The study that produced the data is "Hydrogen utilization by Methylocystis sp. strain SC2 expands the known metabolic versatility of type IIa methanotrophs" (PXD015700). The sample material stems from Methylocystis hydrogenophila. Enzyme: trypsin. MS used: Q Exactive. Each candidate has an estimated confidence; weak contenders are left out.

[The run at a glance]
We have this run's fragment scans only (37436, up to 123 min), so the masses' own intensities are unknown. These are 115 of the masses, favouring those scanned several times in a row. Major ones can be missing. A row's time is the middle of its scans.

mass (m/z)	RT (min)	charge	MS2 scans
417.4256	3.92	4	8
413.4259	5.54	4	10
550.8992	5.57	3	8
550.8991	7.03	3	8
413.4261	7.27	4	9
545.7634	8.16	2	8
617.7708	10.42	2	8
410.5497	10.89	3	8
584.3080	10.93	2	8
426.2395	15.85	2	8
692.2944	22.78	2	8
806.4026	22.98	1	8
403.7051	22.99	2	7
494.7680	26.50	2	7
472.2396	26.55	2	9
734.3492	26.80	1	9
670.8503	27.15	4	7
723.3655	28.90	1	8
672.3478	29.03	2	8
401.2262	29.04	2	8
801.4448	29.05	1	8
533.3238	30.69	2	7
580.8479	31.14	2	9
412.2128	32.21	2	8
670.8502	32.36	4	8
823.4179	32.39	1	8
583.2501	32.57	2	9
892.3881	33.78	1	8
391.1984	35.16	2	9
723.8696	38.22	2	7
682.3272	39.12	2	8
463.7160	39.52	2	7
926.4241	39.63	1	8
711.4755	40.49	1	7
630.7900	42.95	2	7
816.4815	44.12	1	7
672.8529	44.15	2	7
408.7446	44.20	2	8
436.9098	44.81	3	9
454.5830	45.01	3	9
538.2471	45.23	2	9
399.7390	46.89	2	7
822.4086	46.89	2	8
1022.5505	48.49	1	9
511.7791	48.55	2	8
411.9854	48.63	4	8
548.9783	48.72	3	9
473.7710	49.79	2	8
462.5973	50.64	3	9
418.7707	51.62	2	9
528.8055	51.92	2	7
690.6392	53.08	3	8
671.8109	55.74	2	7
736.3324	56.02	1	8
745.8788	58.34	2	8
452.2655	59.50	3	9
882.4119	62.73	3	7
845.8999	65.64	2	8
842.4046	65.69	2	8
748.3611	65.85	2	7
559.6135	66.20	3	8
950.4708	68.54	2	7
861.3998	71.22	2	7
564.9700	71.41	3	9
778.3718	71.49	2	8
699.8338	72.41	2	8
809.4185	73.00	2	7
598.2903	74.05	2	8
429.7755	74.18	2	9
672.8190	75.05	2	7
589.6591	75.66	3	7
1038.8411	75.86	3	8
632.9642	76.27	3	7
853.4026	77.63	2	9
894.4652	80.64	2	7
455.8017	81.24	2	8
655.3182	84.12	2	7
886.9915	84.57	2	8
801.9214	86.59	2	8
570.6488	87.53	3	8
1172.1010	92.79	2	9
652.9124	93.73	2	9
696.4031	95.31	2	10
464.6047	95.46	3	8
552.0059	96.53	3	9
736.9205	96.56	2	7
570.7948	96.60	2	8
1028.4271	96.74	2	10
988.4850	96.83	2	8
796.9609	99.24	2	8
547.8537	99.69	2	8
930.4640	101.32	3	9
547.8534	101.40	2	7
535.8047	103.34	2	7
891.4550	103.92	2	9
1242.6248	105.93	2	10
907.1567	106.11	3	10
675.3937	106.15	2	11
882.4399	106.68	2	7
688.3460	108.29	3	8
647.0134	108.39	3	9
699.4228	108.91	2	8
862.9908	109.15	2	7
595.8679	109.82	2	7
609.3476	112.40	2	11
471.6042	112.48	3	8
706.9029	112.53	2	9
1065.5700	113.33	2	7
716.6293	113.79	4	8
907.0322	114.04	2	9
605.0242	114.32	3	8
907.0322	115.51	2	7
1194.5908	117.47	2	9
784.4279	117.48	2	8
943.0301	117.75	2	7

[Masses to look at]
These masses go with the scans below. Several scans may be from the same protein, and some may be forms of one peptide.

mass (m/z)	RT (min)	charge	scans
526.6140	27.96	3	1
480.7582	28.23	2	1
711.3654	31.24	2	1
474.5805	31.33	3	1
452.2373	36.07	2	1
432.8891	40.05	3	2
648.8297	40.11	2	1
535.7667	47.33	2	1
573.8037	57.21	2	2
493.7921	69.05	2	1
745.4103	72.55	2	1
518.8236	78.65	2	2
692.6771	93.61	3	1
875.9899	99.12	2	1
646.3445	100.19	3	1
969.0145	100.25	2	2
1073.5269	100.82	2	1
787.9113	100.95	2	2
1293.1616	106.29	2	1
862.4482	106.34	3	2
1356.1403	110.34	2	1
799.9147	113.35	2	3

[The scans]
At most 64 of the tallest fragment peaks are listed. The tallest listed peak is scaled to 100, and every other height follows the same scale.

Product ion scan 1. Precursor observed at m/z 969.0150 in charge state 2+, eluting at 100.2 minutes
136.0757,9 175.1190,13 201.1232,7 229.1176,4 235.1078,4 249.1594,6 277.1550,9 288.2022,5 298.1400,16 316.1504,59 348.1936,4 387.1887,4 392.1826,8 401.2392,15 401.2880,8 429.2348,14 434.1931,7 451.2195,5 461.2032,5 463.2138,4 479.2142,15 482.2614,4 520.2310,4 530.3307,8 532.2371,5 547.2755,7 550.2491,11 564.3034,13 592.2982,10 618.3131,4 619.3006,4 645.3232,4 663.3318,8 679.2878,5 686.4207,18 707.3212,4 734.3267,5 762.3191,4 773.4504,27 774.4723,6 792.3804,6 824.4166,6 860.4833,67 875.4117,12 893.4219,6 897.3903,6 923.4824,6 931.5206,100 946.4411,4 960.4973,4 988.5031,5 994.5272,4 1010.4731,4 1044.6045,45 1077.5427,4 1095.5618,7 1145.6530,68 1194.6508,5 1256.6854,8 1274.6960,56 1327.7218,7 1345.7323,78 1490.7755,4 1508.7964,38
Match: LSDLYAETLASSGVELIR [very strong]
Source protein: Glutathione reductase (gor, A0A3G8M6D7, Methylocystis rosea)
Assigned peaks:
136.0757,immonium Y
175.1190,y1+
201.1232,b2+
229.1176,DL internal
235.1078,YA internal
249.1594,LY-CO internal
277.1550,LY internal
288.2022,y2+
298.1400,b3-H2O+
316.1504,b3+
348.1936,LYA internal
392.1826,DLY internal
401.2392,a4+
401.2880,y3+
429.2348,b4+
479.2142,SDLY internal
530.3307,y4+
564.3034,a5+
592.2982,b5+
645.3232,b6-H2O+
663.3318,b6+
686.4207,y6+
773.4504,y7+
792.3804,b7+
860.4833,y8+
875.4117,b8-H2O+
893.4219,b8+
931.5206,y9+
960.4973,p-NH3++
988.5031,b9-H2O+
1044.6045,y10+
1077.5427,b10+
1145.6530,y11+
1256.6854,y12-H2O+
1274.6960,y12+
1327.7218,y13-H2O+
1345.7323,y13+
1490.7755,y14-H2O+
1508.7964,y14+

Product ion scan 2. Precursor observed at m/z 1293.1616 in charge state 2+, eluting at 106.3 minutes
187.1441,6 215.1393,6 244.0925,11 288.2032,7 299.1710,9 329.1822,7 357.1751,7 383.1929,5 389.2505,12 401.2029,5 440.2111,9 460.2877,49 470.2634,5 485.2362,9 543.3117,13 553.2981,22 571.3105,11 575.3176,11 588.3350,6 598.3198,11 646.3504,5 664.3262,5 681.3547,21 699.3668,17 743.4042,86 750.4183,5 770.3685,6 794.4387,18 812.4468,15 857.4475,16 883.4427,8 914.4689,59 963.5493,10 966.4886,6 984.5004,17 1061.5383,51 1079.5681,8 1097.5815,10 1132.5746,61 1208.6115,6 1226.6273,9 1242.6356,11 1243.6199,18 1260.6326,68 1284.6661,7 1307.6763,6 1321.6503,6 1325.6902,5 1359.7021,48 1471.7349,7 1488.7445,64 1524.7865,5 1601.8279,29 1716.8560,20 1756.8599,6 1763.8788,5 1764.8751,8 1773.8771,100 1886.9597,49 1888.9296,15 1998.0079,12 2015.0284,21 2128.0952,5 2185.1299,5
Match: TLGEGLQLGDIEVQAFGNPADATLR [very strong]
Source protein: Protein-export membrane protein SecF (secF, A0A3G8M5W3, Methylocystis rosea)
Assigned peaks:
187.1441,a2+
215.1393,b2+
244.0925,GEG internal
288.2032,y2+
299.1710,GLQ internal
357.1751,EVQ internal
383.1929,b4-H2O+
389.2505,y3+
401.2029,b4+
440.2111,b5-H2O+
460.2877,y4+
470.2634,IEVQ internal
543.3117,a6+
553.2981,b6-H2O+
571.3105,b6+
575.3176,y5+
646.3504,y6+
681.3547,b7-H2O+
699.3668,b7+
743.4042,y7+
794.4387,b8-H2O+
812.4468,b8+
857.4475,y8+
914.4689,y9+
966.4886,b10-H2O+
984.5004,b10+
1061.5383,y10+
1079.5681,b11-H2O+
1097.5815,b11+
1132.5746,y11+
1208.6115,b12-H2O+
1226.6273,b12+
1242.6356,y24++
1260.6326,y12+
1307.6763,b13-H2O+
1325.6902,b13+
1359.7021,y13+
1488.7445,y14+
1524.7865,b15+
1601.8279,y15+
1716.8560,y16+
1756.8599,y17-NH3+
1773.8771,y17+
1886.9597,y18+
1998.0079,y19-NH3+
2015.0284,y19+
2128.0952,y20+
2185.1299,y21+

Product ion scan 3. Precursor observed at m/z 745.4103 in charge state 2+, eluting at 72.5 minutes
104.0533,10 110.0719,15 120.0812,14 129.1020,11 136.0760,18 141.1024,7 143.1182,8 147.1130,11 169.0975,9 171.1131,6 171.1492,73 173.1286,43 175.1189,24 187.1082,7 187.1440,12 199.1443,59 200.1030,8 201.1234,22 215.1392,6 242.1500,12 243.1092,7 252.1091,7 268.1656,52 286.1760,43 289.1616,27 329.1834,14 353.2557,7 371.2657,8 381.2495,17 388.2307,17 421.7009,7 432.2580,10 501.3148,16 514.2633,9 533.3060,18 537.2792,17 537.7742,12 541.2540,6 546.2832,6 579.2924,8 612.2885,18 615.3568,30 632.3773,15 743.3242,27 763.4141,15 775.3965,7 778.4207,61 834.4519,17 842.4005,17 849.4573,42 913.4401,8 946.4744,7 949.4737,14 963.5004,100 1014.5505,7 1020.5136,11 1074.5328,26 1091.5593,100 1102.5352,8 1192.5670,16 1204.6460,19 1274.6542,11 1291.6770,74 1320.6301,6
Match: VVSIQNAYNLVNR [very strong]
Source protein: a variant or close relative of Aldo/keto reductase (F7D13_14180, A0ABX6EJX9, Methylocystis rosea)
Assigned peaks:
136.0760,immonium Y
169.0975,VS-H2O internal
171.1492,a2+
173.1286,SI-CO internal
175.1189,y1+
187.1082,VS internal
199.1443,b2+
201.1234,SI internal
242.1500,IQ internal
243.1092,QN internal
268.1656,b3-H2O+
286.1760,b3+
289.1616,y2+
329.1834,SIQ internal
381.2495,b4-H2O+
388.2307,y3+
501.3148,y4+
537.7742,y9-NH3++
546.2832,y9++
615.3568,y5+
778.4207,y6+
849.4573,y7+
946.4744,y8-NH3+
963.5004,y8+
1074.5328,y9-NH3+
1091.5593,y9+
1204.6460,y10+
1274.6542,y11-NH3+
1291.6770,y11+

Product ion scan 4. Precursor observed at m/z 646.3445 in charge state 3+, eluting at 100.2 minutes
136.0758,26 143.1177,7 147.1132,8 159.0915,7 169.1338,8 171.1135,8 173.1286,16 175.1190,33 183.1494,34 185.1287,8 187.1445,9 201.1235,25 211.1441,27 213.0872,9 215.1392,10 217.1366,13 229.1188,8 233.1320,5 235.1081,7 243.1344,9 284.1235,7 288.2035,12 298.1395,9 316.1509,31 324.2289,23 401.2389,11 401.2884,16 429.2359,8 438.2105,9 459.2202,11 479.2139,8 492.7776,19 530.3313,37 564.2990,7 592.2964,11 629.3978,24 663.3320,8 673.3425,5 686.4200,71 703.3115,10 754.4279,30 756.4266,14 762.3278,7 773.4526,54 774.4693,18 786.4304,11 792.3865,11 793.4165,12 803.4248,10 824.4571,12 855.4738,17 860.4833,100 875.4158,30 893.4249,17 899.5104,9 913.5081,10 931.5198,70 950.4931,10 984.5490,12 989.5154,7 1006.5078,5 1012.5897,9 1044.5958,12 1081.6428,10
Same neutral mass as scan 1, at another charge and at about the same time. Recurring here: scan 1's y2+, y3+, y4+, y6+, y7+, y8+, y9+ and y10+.
Match: LSDLYAETLASSGVELIR [very strong]
Source protein: Glutathione reductase (gor, A0A3G8M6D7, Methylocystis rosea)
Assigned peaks:
136.0758,immonium Y
173.1286,a2+
175.1190,y1+
185.1287,LA internal
187.1445,TL-CO internal
201.1235,b2+
215.1392,TL internal
229.1188,DL internal
235.1081,YA internal
243.1344,EL internal
288.2035,y2+
298.1395,b3-H2O+
316.1509,b3+
401.2389,a4+
401.2884,y3+
429.2359,b4+
479.2139,SDLY internal
530.3313,y4+
564.2990,a5+
592.2964,b5+
629.3978,y5+
663.3320,b6+
686.4200,y6+
756.4266,y7-NH3+
773.4526,y7+
860.4833,y8+
875.4158,b8-H2O+
893.4249,b8+
913.5081,y9-H2O+
931.5198,y9+
1006.5078,b9+
1044.5958,y10+

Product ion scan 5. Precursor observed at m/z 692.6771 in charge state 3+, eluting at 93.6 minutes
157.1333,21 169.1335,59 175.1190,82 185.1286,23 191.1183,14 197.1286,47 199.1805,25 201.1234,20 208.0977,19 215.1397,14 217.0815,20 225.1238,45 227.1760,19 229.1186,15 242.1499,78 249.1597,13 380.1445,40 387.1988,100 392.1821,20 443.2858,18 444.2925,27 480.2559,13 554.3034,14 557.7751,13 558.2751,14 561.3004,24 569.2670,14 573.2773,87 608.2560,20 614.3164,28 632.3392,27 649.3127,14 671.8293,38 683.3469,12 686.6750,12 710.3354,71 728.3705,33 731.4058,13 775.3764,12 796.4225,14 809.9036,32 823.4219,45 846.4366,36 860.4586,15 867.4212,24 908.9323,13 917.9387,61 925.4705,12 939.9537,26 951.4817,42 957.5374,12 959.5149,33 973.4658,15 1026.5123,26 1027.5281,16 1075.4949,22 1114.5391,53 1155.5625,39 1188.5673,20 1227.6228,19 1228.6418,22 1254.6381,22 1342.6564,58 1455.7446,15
Match: LQTDYIDLYQLHWPDR [very strong]
Source protein: Aldo/keto reductase (F7D13_14180, A0ABX6EJX9, Methylocystis rosea)
Assigned peaks:
175.1190,y1+
201.1234,ID-CO internal
217.0815,TD internal
225.1238,b2-NH3+
229.1186,ID internal
242.1499,b2+
380.1445,TDY internal
387.1988,y3+
392.1821,DYI internal
557.7751,y8++
558.2751,y8++ 13C
573.2773,y4+
614.3164,y9++
671.8293,y10++
686.6750,p-H2O+++
710.3354,y5+
728.3705,y11++
809.9036,y12++
823.4219,y6+
867.4212,y13++
908.9323,y14-H2O++
917.9387,y14++
951.4817,y7+
973.4658,y15-NH3++
1114.5391,y8+
1227.6228,y9+
1342.6564,y10+
1455.7446,y11+

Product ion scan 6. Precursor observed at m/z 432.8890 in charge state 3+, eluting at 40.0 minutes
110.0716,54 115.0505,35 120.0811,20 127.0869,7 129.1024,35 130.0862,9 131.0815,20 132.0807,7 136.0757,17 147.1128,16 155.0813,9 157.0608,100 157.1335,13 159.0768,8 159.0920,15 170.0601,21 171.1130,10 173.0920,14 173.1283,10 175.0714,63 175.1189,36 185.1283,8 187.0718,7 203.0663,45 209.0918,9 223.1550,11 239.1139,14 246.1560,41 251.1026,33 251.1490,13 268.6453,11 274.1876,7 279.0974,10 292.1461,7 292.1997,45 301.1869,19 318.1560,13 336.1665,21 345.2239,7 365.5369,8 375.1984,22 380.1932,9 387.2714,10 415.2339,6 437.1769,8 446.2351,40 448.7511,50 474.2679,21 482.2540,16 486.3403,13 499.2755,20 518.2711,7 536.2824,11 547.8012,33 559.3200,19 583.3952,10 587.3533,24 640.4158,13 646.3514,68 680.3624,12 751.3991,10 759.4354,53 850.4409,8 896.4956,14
Match: SDPTHLSLAEAR [very strong]
Source protein: Glutamyl-tRNA(Gln) amidotransferase subunit A (gatA, A0A3G8M489, Methylocystis rosea)
Assigned peaks:
110.0716,immonium H
157.1335,LA-CO internal
175.0714,a2+
175.1189,y1+
185.1283,LA internal
203.0663,b2+
223.1550,HL-CO internal
239.1139,TH internal
246.1560,y2+
251.1490,HL internal
318.1560,PTH-H2O internal
336.1665,PTH internal
365.5369,y10+++
375.1984,y3+
446.2351,y4+
448.7511,y8++
499.2755,y9++
536.2824,PTHLS internal
547.8012,y10++
559.3200,y5+
646.3514,y6+
759.4354,y7+
896.4956,y8+

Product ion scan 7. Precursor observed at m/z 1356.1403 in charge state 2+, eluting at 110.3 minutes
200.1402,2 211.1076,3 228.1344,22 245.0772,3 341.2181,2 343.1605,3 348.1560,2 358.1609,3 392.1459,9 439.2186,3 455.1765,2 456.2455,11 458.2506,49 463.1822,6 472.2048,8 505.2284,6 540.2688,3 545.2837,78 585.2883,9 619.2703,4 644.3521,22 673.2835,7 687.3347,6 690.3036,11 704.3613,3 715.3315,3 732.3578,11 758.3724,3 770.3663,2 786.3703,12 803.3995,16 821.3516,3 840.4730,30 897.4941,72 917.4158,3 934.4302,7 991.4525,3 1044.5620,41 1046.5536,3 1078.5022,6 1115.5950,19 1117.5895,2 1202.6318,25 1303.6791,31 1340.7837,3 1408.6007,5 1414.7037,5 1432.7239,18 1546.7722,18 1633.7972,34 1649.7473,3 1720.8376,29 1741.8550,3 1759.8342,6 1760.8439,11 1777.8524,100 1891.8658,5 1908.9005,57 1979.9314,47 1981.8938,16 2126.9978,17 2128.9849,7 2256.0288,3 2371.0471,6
Match: LNLDEFAMGSSNETSAFGPVVSPWR [very strong]
Source protein: Glutamyl-tRNA(Gln) amidotransferase subunit A (gatA, A0A3G8M489, Methylocystis rosea)
Assigned peaks:
200.1402,a2+
211.1076,b2-NH3+
228.1344,b2+
245.0772,DE internal
341.2181,b3+
343.1605,NLD internal
348.1560,EFA internal
358.1609,LDE internal
392.1459,DEF internal
439.2186,b4-NH3+
456.2455,b4+
458.2506,y3+
463.1822,DEFA internal
472.2048,NLDE internal
505.2284,LDEF internal
545.2837,y4+
585.2883,b5+
644.3521,y5+
704.3613,a6+
715.3315,b6-NH3+
732.3578,b6+
786.3703,b7-NH3+
803.3995,b7+
840.4730,y7+
897.4941,y8+
917.4158,b8-NH3+
934.4302,b8+
991.4525,b9+
1044.5620,y9+
1115.5950,y10+
1202.6318,y11+
1303.6791,y12+
1408.6007,b13+
1414.7037,y13-H2O+
1432.7239,y13+
1546.7722,y14+
1633.7972,y15+
1720.8376,y16+
1759.8342,y17-H2O+
1760.8439,y17-H2O+ 13C
1777.8524,y17+
1891.8658,y18-NH3+
1908.9005,y18+
1979.9314,y19+
2126.9978,y20+
2256.0288,y21+
2371.0471,y22+

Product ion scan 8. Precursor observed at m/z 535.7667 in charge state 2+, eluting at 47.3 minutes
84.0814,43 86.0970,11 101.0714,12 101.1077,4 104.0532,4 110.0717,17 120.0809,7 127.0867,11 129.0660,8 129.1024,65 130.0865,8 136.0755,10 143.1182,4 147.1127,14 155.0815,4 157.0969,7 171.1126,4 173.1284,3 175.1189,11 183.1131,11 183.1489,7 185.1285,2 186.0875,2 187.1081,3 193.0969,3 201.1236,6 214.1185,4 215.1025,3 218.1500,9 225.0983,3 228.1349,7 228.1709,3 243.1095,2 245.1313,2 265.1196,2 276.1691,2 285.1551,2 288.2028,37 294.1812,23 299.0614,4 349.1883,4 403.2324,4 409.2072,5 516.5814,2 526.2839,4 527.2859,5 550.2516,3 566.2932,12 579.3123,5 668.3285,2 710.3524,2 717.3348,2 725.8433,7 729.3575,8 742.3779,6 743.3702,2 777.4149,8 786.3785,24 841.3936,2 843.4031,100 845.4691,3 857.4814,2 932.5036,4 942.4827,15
Match: GAVGGYYDLR [very strong]
Source protein: Protein-export membrane protein SecF (secF, A0A3G8M5W3, Methylocystis rosea)
Assigned peaks:
86.0970,immonium L/I
101.0714,a2+
129.0660,b2+
129.1024,VG-CO internal
136.0755,immonium Y
143.1182,AV-CO internal
157.0969,VG internal
171.1126,AV internal
175.1189,y1+
214.1185,VGG internal
228.1349,b3+
285.1551,b4+
288.2028,y2+
403.2324,y3+
566.2932,y4+
729.3575,y5+
786.3785,y6+
843.4031,y7+
Further peaks fit a co-eluting peptide: KVTYGIDFK, 2+, precursor 535.80. Ions: y1+ 147.1127, b2+ 228.1709, y2+ 294.1812, y3+ 409.2072, y5+ 579.3123, y6+ 742.3779, b7+ 777.4149

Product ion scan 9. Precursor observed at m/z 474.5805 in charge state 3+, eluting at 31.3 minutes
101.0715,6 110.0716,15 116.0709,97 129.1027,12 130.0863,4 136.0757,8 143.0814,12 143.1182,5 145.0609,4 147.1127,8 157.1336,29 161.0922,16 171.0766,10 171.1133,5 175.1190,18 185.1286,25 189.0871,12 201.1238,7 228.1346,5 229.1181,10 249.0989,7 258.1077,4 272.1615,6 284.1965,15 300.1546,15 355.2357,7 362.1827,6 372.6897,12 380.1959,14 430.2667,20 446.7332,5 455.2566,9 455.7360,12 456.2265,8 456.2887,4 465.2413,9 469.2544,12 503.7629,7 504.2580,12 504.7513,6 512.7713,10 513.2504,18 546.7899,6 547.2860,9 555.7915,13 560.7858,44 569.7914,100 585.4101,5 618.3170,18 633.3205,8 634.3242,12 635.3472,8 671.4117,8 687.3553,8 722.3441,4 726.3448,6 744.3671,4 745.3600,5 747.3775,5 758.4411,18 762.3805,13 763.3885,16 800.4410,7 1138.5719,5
Match: IDAIHHLHSNPAP [very strong]
Source protein: Aldo/keto reductase (F7D13_14180, A0ABX6EJX9, Methylocystis rosea)
Assigned peaks:
110.0716,immonium H
116.0709,y1+
157.1336,AI-CO internal
185.1286,AI internal
201.1238,a2+
229.1181,b2+
272.1615,a3+
300.1546,b3+
469.2544,b8++
503.7629,b9-H2O++
512.7713,b9++
560.7858,b10-H2O++
569.7914,b10++
618.3170,b11++
687.3553,b6+
800.4410,b7+
1138.5719,b10+

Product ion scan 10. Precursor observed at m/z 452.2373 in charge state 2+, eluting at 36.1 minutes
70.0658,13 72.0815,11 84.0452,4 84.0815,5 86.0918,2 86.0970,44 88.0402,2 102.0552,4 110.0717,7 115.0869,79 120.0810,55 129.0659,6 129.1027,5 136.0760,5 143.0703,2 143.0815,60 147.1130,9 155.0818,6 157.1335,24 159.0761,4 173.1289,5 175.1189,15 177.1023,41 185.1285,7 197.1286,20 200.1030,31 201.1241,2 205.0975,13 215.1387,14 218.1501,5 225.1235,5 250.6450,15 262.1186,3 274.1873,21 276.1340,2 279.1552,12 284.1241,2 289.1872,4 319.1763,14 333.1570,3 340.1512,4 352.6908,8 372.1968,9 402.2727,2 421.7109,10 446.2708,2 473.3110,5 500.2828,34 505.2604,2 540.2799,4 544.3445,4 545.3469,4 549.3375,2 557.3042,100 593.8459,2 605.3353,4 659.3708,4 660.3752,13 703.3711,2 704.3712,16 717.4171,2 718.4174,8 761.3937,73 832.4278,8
Match: AAGFGPEVR [very strong]
Source protein: Glutamyl-tRNA(Gln) amidotransferase subunit A (gatA, A0A3G8M489, Methylocystis rosea)
Assigned peaks:
70.0658,immonium P
72.0815,immonium V
84.0452,immonium E-H2O
102.0552,immonium E
115.0869,a2+
120.0810,immonium F
129.0659,AG internal
143.0815,b2+
155.0818,GP internal
175.1189,y1+
177.1023,GF-CO internal
200.1030,b3+
205.0975,GF internal
250.6450,y4++
262.1186,GFG internal
274.1873,y2+
276.1340,AGF internal
279.1552,y5++
284.1241,GPE internal
333.1570,AGFG internal
352.6908,y6++
372.1968,y7-H2O++
500.2828,y4+
540.2799,y5-NH3+
557.3042,y5+
704.3712,y6+
761.3937,y7+
832.4278,y8+

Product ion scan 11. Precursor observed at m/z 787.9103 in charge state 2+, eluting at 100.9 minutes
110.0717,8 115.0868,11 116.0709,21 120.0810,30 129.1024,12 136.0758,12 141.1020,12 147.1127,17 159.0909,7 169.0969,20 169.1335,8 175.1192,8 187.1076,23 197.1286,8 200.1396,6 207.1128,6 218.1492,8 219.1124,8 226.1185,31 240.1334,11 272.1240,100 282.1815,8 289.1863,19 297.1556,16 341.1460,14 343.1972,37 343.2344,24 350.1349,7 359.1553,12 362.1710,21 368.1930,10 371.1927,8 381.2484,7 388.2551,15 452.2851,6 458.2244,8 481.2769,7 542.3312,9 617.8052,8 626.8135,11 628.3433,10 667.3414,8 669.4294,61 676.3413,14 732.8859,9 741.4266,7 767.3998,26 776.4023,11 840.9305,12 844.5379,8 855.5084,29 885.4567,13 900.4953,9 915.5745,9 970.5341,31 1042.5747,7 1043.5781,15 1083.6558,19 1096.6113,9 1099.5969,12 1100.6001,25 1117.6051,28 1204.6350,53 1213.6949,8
Match: VGDVSFDWPALVAAK [very strong]
Source protein: Glutathione reductase (gor, A0A3G8M6D7, Methylocystis rosea)
Assigned peaks:
120.0810,immonium F
129.1024,a2+
141.1020,PA-CO internal
147.1127,y1+
159.0909,immonium W
169.0969,PA internal
187.1076,VS internal
200.1396,y2-H2O+
218.1492,y2+
272.1240,b3+
282.1815,PAL internal
289.1863,y3+
343.1972,a4+
350.1349,SFD internal
359.1553,GDVS internal
371.1927,b4+
381.2484,PALV internal
388.2551,y4+
452.2851,PALVA internal
458.2244,b5+
669.4294,y7+
855.5084,y8+
970.5341,y9+
1099.5969,y10-H2O+
1117.6051,y10+
1204.6350,y11+

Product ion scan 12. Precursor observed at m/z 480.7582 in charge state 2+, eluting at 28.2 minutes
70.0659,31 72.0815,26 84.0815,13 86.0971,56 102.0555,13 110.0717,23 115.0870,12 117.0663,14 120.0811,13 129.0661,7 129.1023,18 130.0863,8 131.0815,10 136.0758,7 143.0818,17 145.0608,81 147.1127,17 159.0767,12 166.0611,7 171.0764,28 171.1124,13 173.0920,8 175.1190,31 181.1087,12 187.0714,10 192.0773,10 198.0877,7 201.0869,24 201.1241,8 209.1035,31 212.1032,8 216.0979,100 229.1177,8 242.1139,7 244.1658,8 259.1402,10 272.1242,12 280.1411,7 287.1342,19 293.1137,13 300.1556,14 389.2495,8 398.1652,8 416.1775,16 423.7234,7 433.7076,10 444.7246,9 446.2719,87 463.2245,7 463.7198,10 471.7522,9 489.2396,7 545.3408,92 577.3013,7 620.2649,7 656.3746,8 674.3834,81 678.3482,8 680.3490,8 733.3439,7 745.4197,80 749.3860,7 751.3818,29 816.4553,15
Match: SGAAEVGTLR [very strong]
Source protein: Protein-export membrane protein SecF (secF, A0A3G8M5W3, Methylocystis rosea)
Assigned peaks:
72.0815,immonium V
86.0971,immonium L/I
102.0555,immonium E
115.0870,AA-CO internal
117.0663,a2+
129.0661,GA internal
131.0815,GT-CO internal
143.0818,AA internal
145.0608,b2+
159.0767,GT internal
173.0920,AE-CO internal
175.1190,y1+
198.0877,b3-H2O+
201.0869,AE internal
201.1241,EV-CO internal
216.0979,b3+
229.1177,EV internal
259.1402,a4+
272.1242,AAE internal
287.1342,b4+
300.1556,AEV internal
389.2495,y3+
398.1652,b5-H2O+
416.1775,b5+
446.2719,y4+
471.7522,p-H2O++
545.3408,y5+
656.3746,y6-H2O+
674.3834,y6+
745.4197,y7+
816.4553,y8+

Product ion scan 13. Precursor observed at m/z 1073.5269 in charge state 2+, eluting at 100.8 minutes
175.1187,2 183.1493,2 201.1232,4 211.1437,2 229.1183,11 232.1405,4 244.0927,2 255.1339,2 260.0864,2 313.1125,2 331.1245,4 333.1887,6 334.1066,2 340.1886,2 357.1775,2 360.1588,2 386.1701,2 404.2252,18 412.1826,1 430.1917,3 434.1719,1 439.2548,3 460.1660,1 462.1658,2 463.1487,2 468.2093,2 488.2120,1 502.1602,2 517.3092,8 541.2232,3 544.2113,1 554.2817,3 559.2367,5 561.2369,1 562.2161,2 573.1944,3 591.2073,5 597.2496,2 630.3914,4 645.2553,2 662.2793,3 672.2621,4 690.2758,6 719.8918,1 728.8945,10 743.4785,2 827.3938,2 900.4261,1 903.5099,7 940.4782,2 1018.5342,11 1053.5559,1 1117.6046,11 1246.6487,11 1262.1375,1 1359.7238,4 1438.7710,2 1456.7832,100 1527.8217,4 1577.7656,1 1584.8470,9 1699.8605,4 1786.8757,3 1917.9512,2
Match: VEMSDGAPLEVDC(+57.02)LLIATGR [very strong]
Source protein: Glutathione reductase (gor, A0A3G8M6D7, Methylocystis rosea)
Assigned peaks:
175.1187,y1+
183.1493,PL-CO internal
201.1232,a2+
211.1437,PL internal
229.1183,b2+
232.1405,y2+
244.0927,DGA internal
260.0864,SDG internal
331.1245,SDGA internal
333.1887,y3+
334.1066,MSD internal
340.1886,PLE internal
360.1588,b3+
404.2252,y4+
439.2548,PLEV internal
463.1487,EMSD internal
517.3092,y5+
544.2113,b5-H2O+
554.2817,PLEVD internal
562.2161,b5+
630.3914,y6+
662.2793,a7+
672.2621,b7-H2O+
690.2758,b7+
719.8918,y13-H2O++
728.8945,y13++
743.4785,y7+
903.5099,y8+
1018.5342,y9+
1117.6046,y10+
1246.6487,y11+
1359.7238,y12+
1438.7710,y13-H2O+
1456.7832,y13+
1527.8217,y14+
1584.8470,y15+
1699.8605,y16+
1917.9512,y18+

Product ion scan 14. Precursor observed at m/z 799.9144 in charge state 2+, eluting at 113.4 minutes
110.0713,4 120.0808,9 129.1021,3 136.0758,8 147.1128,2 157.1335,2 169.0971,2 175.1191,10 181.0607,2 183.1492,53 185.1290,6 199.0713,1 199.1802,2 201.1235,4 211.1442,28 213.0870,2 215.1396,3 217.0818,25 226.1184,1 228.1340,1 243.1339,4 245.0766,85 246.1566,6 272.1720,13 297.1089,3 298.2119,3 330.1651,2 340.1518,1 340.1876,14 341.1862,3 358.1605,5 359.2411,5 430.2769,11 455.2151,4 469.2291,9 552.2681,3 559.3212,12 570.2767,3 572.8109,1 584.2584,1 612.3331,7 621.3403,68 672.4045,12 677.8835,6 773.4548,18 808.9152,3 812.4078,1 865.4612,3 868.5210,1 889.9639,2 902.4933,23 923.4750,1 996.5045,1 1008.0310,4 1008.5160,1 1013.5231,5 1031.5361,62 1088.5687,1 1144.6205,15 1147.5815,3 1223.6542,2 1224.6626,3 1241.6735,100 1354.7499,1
Match: DEIPIEETLEALAR [very strong]
Source protein: Aldo/keto reductase (F7D13_14180, A0ABX6EJX9, Methylocystis rosea)
Assigned peaks:
157.1335,AL-CO internal
175.1191,y1+
183.1492,IP-CO internal
185.1290,AL internal
211.1442,IP internal
215.1396,TL internal
217.0818,a2+
243.1339,EI internal
245.0766,b2+
246.1566,y2+
330.1651,a3+
340.1518,b3-H2O+
340.1876,EIP internal
358.1605,b3+
359.2411,y3+
430.2769,y4+
455.2151,b4+
469.2291,PIEE internal
559.3212,y5+
570.2767,PIEET internal
572.8109,y10++
612.3331,y11-H2O++
621.3403,y11++
672.4045,y6+
677.8835,y12++
773.4548,y7+
902.4933,y8+
1013.5231,y9-H2O+
1031.5361,y9+
1144.6205,y10+
1223.6542,y11-H2O+
1241.6735,y11+
1354.7499,y12+

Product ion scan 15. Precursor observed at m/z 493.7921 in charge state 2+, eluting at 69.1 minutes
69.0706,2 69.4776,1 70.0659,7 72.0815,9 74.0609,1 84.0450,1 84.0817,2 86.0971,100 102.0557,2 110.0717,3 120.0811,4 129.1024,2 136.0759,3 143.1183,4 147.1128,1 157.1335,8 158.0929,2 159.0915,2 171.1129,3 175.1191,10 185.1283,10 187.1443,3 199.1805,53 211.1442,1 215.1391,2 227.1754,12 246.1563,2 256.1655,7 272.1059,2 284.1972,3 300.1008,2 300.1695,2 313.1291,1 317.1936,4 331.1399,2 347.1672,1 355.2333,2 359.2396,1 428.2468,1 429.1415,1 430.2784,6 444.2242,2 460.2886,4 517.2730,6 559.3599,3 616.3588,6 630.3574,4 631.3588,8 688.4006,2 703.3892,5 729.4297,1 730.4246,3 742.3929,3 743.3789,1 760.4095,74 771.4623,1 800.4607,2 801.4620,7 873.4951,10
Match: IIGSWLAAR [very strong]
Source protein: Aldo/keto reductase (F7D13_14180, A0ABX6EJX9, Methylocystis rosea)
Assigned peaks:
86.0971,immonium L/I
143.1183,IG-CO internal
157.1335,LA-CO internal
158.0929,y1-NH3+
159.0915,immonium W
171.1129,IG internal
175.1191,y1+
185.1283,LA internal
199.1805,a2+
227.1754,b2+
246.1563,y2+
256.1655,LAA internal
284.1972,b3+
300.1695,y3-NH3+
313.1291,GSW-H2O internal
317.1936,y3+
331.1399,GSW internal
428.2468,y8-H2O++
430.2784,y4+
444.2242,IGSW internal
616.3588,y5+
703.3892,y6+
742.3929,y7-H2O+
743.3789,y7-NH3+
760.4095,y7+
873.4951,y8+

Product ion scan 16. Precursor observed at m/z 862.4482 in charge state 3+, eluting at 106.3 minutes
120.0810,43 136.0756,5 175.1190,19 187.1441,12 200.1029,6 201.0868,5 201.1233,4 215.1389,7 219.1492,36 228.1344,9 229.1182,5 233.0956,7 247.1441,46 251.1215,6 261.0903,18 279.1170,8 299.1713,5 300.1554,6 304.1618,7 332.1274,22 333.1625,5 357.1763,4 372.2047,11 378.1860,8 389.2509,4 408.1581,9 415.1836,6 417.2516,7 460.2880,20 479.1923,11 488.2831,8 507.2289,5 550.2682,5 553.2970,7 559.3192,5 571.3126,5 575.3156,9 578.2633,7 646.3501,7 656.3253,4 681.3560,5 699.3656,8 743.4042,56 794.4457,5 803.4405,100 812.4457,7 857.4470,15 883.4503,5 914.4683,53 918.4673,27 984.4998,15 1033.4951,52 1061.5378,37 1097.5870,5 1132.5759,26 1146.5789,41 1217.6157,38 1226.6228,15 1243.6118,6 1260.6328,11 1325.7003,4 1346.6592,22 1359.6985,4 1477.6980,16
Same neutral mass as scan 2, in a different charge state and at about the same time. Recurring here: that scan's y6+, y7+, y8+, y9+, y10+, y11+, y12+ and y13+.
Match: TLGEGLQLGDIEVQAFGNPADATLR [very strong]
Source protein: Protein-export membrane protein SecF (secF, A0A3G8M5W3, Methylocystis rosea)
Assigned peaks:
120.0810,immonium F
175.1190,y1+
187.1441,a2+
200.1029,QA internal
201.1233,DI-CO internal
215.1389,b2+
228.1344,VQ internal
229.1182,DI internal
299.1713,GLQ internal
300.1554,LGE internal
357.1763,EVQ internal
372.2047,y7++
389.2509,y3+
415.1836,GDIE internal
460.2880,y4+
553.2970,b6-H2O+
571.3126,b6+
575.3156,y5+
646.3501,y6+
681.3560,b7-H2O+
699.3656,b7+
743.4042,y7+
794.4457,b8-H2O+
812.4457,b8+
857.4470,y8+
914.4683,y9+
984.4998,b10+
1061.5378,y10+
1097.5870,b11+
1132.5759,y11+
1226.6228,b12+
1243.6118,y12-NH3+
1260.6328,y12+
1325.7003,b13+
1359.6985,y13+

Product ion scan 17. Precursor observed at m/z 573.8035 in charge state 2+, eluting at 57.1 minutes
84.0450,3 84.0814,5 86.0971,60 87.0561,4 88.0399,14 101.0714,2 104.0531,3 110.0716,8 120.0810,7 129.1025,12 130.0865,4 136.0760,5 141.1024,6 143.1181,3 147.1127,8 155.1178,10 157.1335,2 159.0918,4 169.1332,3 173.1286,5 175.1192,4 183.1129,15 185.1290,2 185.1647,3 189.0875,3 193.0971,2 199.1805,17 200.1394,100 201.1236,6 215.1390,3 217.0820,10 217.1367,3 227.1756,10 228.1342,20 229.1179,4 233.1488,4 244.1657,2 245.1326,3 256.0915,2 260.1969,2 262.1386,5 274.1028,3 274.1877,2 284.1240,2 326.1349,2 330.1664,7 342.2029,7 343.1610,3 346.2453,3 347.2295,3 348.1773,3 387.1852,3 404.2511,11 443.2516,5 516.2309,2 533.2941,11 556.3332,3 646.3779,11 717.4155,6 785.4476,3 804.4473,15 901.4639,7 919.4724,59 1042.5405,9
Match: NIDSAIEGSLK [very strong]
Source protein: Aldo/keto reductase (F7D13_14180, A0ABX6EJX9, Methylocystis rosea)
Assigned peaks:
84.0450,immonium E-H2O
84.0814,immonium K-NH3
86.0971,immonium L/I
87.0561,a1+
88.0399,immonium D
129.1025,y1-H2O+
130.0865,y1-NH3+
147.1127,y1+
157.1335,AI-CO internal
173.1286,SL-CO internal
183.1129,SL-H2O internal
185.1290,AI internal
200.1394,a2+
201.1236,SL internal
228.1342,b2+
229.1179,ID internal
256.0915,DSA-H2O internal
260.1969,y2+
274.1028,DSA internal
326.1349,b3-NH3+
343.1610,b3+
347.2295,y3+
387.1852,IDSA internal
404.2511,y4+
533.2941,y5+
646.3779,y6+
717.4155,y7+
804.4473,y8+
901.4639,y9-H2O+
919.4724,y9+

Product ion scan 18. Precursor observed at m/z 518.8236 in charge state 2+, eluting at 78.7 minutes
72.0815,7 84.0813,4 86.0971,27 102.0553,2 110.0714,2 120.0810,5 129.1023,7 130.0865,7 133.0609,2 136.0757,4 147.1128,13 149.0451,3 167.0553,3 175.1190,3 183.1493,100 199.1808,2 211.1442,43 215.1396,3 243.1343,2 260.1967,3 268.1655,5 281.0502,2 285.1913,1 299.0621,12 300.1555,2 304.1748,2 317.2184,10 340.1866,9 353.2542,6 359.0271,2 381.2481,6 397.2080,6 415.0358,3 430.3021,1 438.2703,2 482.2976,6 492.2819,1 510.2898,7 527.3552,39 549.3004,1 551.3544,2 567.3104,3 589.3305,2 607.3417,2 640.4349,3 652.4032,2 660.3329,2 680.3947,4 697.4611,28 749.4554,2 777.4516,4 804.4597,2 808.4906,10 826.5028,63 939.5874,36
Match: PLEGLPLGIK [very strong]
Source protein: Glutamyl-tRNA(Gln) amidotransferase subunit A (gatA, A0A3G8M489, Methylocystis rosea)
Assigned peaks:
84.0813,immonium K-NH3
86.0971,immonium L/I
102.0553,immonium E
129.1023,y1-H2O+
130.0865,y1-NH3+
147.1128,y1+
183.1493,a2+
211.1442,b2+
215.1396,LE-CO internal
243.1343,LE internal
260.1967,y2+
268.1655,GLP internal
300.1555,LEG internal
317.2184,y3+
340.1866,b3+
381.2481,GLPL internal
397.2080,b4+
430.3021,y4+
482.2976,a5+
492.2819,b5-H2O+
510.2898,b5+
527.3552,y5+
589.3305,b6-H2O+
607.3417,b6+
640.4349,y6+
697.4611,y7+
749.4554,a8+
777.4516,b8+
808.4906,y8-H2O+
826.5028,y8+
939.5874,y9+

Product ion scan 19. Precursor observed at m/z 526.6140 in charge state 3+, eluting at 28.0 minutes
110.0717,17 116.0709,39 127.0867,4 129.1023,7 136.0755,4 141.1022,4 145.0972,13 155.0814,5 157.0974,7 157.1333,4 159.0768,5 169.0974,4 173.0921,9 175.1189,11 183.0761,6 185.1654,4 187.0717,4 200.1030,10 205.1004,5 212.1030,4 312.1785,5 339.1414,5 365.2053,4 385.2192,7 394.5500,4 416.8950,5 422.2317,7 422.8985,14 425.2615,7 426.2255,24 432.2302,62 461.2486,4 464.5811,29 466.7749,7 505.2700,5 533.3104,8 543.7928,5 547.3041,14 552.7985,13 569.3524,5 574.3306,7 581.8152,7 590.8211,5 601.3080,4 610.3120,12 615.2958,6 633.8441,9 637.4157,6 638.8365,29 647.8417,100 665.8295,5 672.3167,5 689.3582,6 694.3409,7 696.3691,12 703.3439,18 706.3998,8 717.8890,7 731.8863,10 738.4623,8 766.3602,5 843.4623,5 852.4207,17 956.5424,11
Compared with scan 9, the neutral mass is about 156.10 Da heavier. The peaks in common include that scan's y1+. Shifted by that mass, divided by the ion's charge: scan 9's b2+ to 385.2192 (b3+ here), b6+ to 843.4623 (b7+ here), b7+ to 956.5424 (b8+ here), b8++ to 547.3041 (b9++ here), b9++ to 590.8211 (b10++ here).
Match: RIDAIHHLHSNPAP [very strong]
Source protein: Aldo/keto reductase (F7D13_14180, A0ABX6EJX9, Methylocystis rosea)
Assigned peaks:
110.0717,immonium H
116.0709,y1+
127.0867,b2-NH3++
159.0768,DA-CO internal
169.0974,y2-H2O+
187.0717,DA internal
212.1030,NP internal
339.1414,HSN internal
385.2192,b3+
422.2317,b7++
547.3041,b9++
581.8152,b10-H2O++
590.8211,b10++
638.8365,b11-H2O++
647.8417,b11++
696.3691,b12++
706.3998,b6+
731.8863,b13++
843.4623,b7+
956.5424,b8+
Further peaks fit a co-eluting peptide: AQYDLAQSR, 2+, precursor 526.26. Ions: y1+ 175.1189, b2+ 200.1030, y4+ 461.2486, y5+ 574.3306, y6+ 689.3582, y7+ 852.4207

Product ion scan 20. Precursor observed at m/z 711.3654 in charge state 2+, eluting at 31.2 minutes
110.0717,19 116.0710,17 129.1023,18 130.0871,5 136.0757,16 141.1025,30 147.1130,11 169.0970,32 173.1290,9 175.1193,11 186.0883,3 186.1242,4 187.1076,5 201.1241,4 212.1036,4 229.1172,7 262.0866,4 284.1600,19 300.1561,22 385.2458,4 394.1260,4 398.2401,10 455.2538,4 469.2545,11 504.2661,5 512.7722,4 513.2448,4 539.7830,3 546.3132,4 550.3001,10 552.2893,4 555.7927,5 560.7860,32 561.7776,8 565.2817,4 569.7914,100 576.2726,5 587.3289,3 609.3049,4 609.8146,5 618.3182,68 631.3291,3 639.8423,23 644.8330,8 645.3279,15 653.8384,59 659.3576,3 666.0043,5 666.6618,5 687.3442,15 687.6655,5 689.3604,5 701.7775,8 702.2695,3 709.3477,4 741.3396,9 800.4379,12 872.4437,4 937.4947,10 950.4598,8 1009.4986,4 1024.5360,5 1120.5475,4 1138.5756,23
Same neutral mass as scan 9, in a different charge state and at about the same time. Recurring here: scan 9's b3+, b7+, b8++, b9++, b10+, b10++, b11++ and y1+.
Match: IDAIHHLHSNPAP [very strong]
Source protein: Aldo/keto reductase (F7D13_14180, A0ABX6EJX9, Methylocystis rosea)
Assigned peaks:
110.0717,immonium H
116.0710,y1+
169.0970,y2-H2O+
187.1076,y2+
201.1241,a2+
212.1036,NP internal
229.1172,b2+
284.1600,y3+
300.1561,b3+
469.2545,b8++
512.7722,b9++
550.3001,b5+
560.7860,b10-H2O++
569.7914,b10++
609.3049,b11-H2O++
609.8146,b11-NH3++
618.3182,b11++
644.8330,b12-H2O++
645.3279,b12-NH3++
653.8384,b12++
800.4379,b7+
872.4437,y8+
937.4947,b8+
1009.4986,y9+
1024.5360,b9+
1138.5756,b10+

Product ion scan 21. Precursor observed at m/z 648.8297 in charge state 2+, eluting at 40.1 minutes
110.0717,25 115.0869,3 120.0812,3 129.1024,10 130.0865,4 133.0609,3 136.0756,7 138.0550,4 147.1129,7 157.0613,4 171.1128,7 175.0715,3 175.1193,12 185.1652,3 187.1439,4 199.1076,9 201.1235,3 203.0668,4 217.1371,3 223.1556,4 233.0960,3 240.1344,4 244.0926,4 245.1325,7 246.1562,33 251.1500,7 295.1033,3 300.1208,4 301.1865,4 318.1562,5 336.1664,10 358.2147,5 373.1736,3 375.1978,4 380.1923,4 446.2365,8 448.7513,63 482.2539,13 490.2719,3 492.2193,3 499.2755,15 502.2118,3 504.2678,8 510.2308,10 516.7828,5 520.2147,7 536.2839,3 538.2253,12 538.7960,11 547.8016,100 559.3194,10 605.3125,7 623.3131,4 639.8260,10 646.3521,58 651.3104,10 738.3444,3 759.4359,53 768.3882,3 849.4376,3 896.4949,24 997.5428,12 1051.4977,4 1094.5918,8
Same neutral mass as scan 6, at another charge and at about the same time. The peaks in common include that scan's y4+, y5+, y6+, y7+, y8+, y8++, y9++ and y10++.
Match: SDPTHLSLAEAR [very strong]
Source protein: Glutamyl-tRNA(Gln) amidotransferase subunit A (gatA, A0A3G8M489, Methylocystis rosea)
Assigned peaks:
110.0717,immonium H
171.1128,PT-CO internal
175.0715,a2+
175.1193,y1+
199.1076,PT internal
201.1235,LS internal
203.0668,b2+
223.1556,HL-CO internal
246.1562,y2+
251.1500,HL internal
300.1208,b3+
318.1562,PTH-H2O internal
336.1664,PTH internal
375.1978,y3+
446.2365,y4+
448.7513,y8++
490.2719,y9-H2O++
499.2755,y9++
510.2308,a5+
520.2147,b5-H2O+
536.2839,PTHLS internal
538.2253,b5+
538.7960,y10-H2O++
547.8016,y10++
559.3194,y5+
605.3125,y11++
623.3131,a6+
639.8260,p-H2O++
646.3521,y6+
651.3104,b6+
738.3444,b7+
759.4359,y7+
896.4949,y8+
997.5428,y9+
1051.4977,b10+
1094.5918,y10+

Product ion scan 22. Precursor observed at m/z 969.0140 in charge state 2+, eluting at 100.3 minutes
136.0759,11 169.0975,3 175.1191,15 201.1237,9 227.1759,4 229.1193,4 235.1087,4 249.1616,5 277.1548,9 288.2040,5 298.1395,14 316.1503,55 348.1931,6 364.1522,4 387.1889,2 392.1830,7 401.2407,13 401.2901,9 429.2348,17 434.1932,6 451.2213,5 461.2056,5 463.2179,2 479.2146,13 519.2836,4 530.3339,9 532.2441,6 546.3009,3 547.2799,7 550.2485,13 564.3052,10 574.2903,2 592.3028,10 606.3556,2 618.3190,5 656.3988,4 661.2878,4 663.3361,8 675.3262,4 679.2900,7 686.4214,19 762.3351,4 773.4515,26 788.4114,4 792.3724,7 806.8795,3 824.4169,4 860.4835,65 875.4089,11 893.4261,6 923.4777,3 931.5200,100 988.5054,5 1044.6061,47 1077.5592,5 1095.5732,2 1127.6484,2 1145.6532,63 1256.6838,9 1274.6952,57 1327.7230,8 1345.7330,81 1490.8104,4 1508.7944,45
The same neutral mass as scan 4, at another charge and at about the same time. Recurring here: that scan's y2+, y3+, y4+, y6+, y7+, y8+, y9+ and y10+.
Match: LSDLYAETLASSGVELIR [very strong]
Source protein: Glutathione reductase (gor, A0A3G8M6D7, Methylocystis rosea)
Assigned peaks:
136.0759,immonium Y
175.1191,y1+
201.1237,b2+
227.1759,LI internal
229.1193,DL internal
235.1087,YA internal
249.1616,LY-CO internal
277.1548,LY internal
288.2040,y2+
298.1395,b3-H2O+
316.1503,b3+
348.1931,LYA internal
364.1522,YAE internal
392.1830,DLY internal
401.2407,a4+
401.2901,y3+
429.2348,b4+
463.2179,DLYA internal
479.2146,SDLY internal
530.3339,y4+
564.3052,a5+
574.2903,b5-H2O+
592.3028,b5+
663.3361,b6+
686.4214,y6+
773.4515,y7+
792.3724,b7+
860.4835,y8+
875.4089,b8-H2O+
893.4261,b8+
931.5200,y9+
988.5054,b9-H2O+
1044.6061,y10+
1127.6484,y11-H2O+
1145.6532,y11+
1256.6838,y12-H2O+
1274.6952,y12+
1327.7230,y13-H2O+
1345.7330,y13+
1508.7944,y14+

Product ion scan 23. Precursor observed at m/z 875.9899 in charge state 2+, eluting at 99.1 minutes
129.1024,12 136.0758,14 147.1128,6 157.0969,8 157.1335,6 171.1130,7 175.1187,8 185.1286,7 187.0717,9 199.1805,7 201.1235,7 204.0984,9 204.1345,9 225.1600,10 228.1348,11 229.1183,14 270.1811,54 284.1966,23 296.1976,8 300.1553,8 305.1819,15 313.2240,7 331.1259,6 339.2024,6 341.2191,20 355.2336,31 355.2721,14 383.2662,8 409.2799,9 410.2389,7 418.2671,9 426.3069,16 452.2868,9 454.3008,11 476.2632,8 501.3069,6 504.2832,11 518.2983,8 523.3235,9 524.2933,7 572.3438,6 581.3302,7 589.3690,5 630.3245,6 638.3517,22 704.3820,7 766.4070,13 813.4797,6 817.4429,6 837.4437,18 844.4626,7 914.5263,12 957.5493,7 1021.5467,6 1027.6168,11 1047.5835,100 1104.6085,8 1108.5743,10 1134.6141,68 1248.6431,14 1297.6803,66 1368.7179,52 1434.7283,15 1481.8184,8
Match: VGLLAYSPLAQGYLTGK [very strong]
Source protein: Aldo/keto reductase (F7D13_14180, A0ABX6EJX9, Methylocystis rosea)
Assigned peaks:
129.1024,a2+
136.0758,immonium Y
147.1128,y1+
157.0969,b2+
157.1335,LA-CO internal
171.1130,GL internal
185.1286,LA internal
204.1345,y2+
270.1811,b3+
284.1966,GLL internal
305.1819,y3+
355.2336,GLLA internal
355.2721,a4+
383.2662,b4+
410.2389,PLAQ internal
418.2671,y4+
426.3069,a5+
454.3008,b5+
524.2933,y10++
581.3302,y5+
630.3245,PLAQGY internal
638.3517,y6+
766.4070,y7+
817.4429,y16-H2O++
837.4437,y8+
914.5263,b9+
1047.5835,y10+
1134.6141,y11+
1297.6803,y12+
1368.7179,y13+

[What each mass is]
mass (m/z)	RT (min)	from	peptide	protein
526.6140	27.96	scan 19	RIDAIHHLHSNPAP	Aldo/keto reductase (A0ABX6EJX9)
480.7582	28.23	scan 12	SGAAEVGTLR	secF
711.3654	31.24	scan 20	IDAIHHLHSNPAP	Aldo/keto reductase (A0ABX6EJX9)
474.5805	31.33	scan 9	IDAIHHLHSNPAP	Aldo/keto reductase (A0ABX6EJX9)
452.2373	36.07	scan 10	AAGFGPEVR	gatA
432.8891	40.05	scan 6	SDPTHLSLAEAR	gatA
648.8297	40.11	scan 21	SDPTHLSLAEAR	gatA
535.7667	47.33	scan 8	GAVGGYYDLR	secF
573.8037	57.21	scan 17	NIDSAIEGSLK	Aldo/keto reductase (A0ABX6EJX9)
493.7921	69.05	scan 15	IIGSWLAAR	Aldo/keto reductase (A0ABX6EJX9)
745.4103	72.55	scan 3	VVSIQNAYNLVNR	a variant or close relative of Aldo/keto reductase (A0ABX6EJX9)
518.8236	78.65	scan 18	PLEGLPLGIK	gatA
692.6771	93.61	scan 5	LQTDYIDLYQLHWPDR	Aldo/keto reductase (A0ABX6EJX9)
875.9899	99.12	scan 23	VGLLAYSPLAQGYLTGK	Aldo/keto reductase (A0ABX6EJX9)
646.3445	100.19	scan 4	LSDLYAETLASSGVELIR	gor
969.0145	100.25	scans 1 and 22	LSDLYAETLASSGVELIR	gor
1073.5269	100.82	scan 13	VEMSDGAPLEVDC(+57.02)LLIATGR	gor
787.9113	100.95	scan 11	VGDVSFDWPALVAAK	gor
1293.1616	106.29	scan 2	TLGEGLQLGDIEVQAFGNPADATLR	secF
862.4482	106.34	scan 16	TLGEGLQLGDIEVQAFGNPADATLR	secF
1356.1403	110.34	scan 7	LNLDEFAMGSSNETSAFGPVVSPWR	gatA
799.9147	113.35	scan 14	DEIPIEETLEALAR	Aldo/keto reductase (A0ABX6EJX9)

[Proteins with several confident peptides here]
- Scans 1, 4, 11, 13 and 22: 3 peptides of Glutathione reductase (gor, A0A3G8M6D7, Methylocystis rosea). These scans cover residues 73-87, 94-111 and 244-263 of its 457 residues.
- Scans 2, 8, 12 and 16: 3 peptides of Protein-export membrane protein SecF (secF, A0A3G8M5W3, Methylocystis rosea). These scans cover residues 60-94 and 114-123 of its 351 residues.
- Scans 3, 5, 9, 14, 15, 17, 19, 20 and 23: 8 peptides of Aldo/keto reductase (F7D13_14180, A0ABX6EJX9, Methylocystis rosea) or of its close relatives.
- Scans 6, 7, 10, 18 and 21: 4 peptides of Glutamyl-tRNA(Gln) amidotransferase subunit A (gatA, A0A3G8M489, Methylocystis rosea). These scans cover residues 2-13, 69-78, 121-145 and 352-360 of its 496 residues.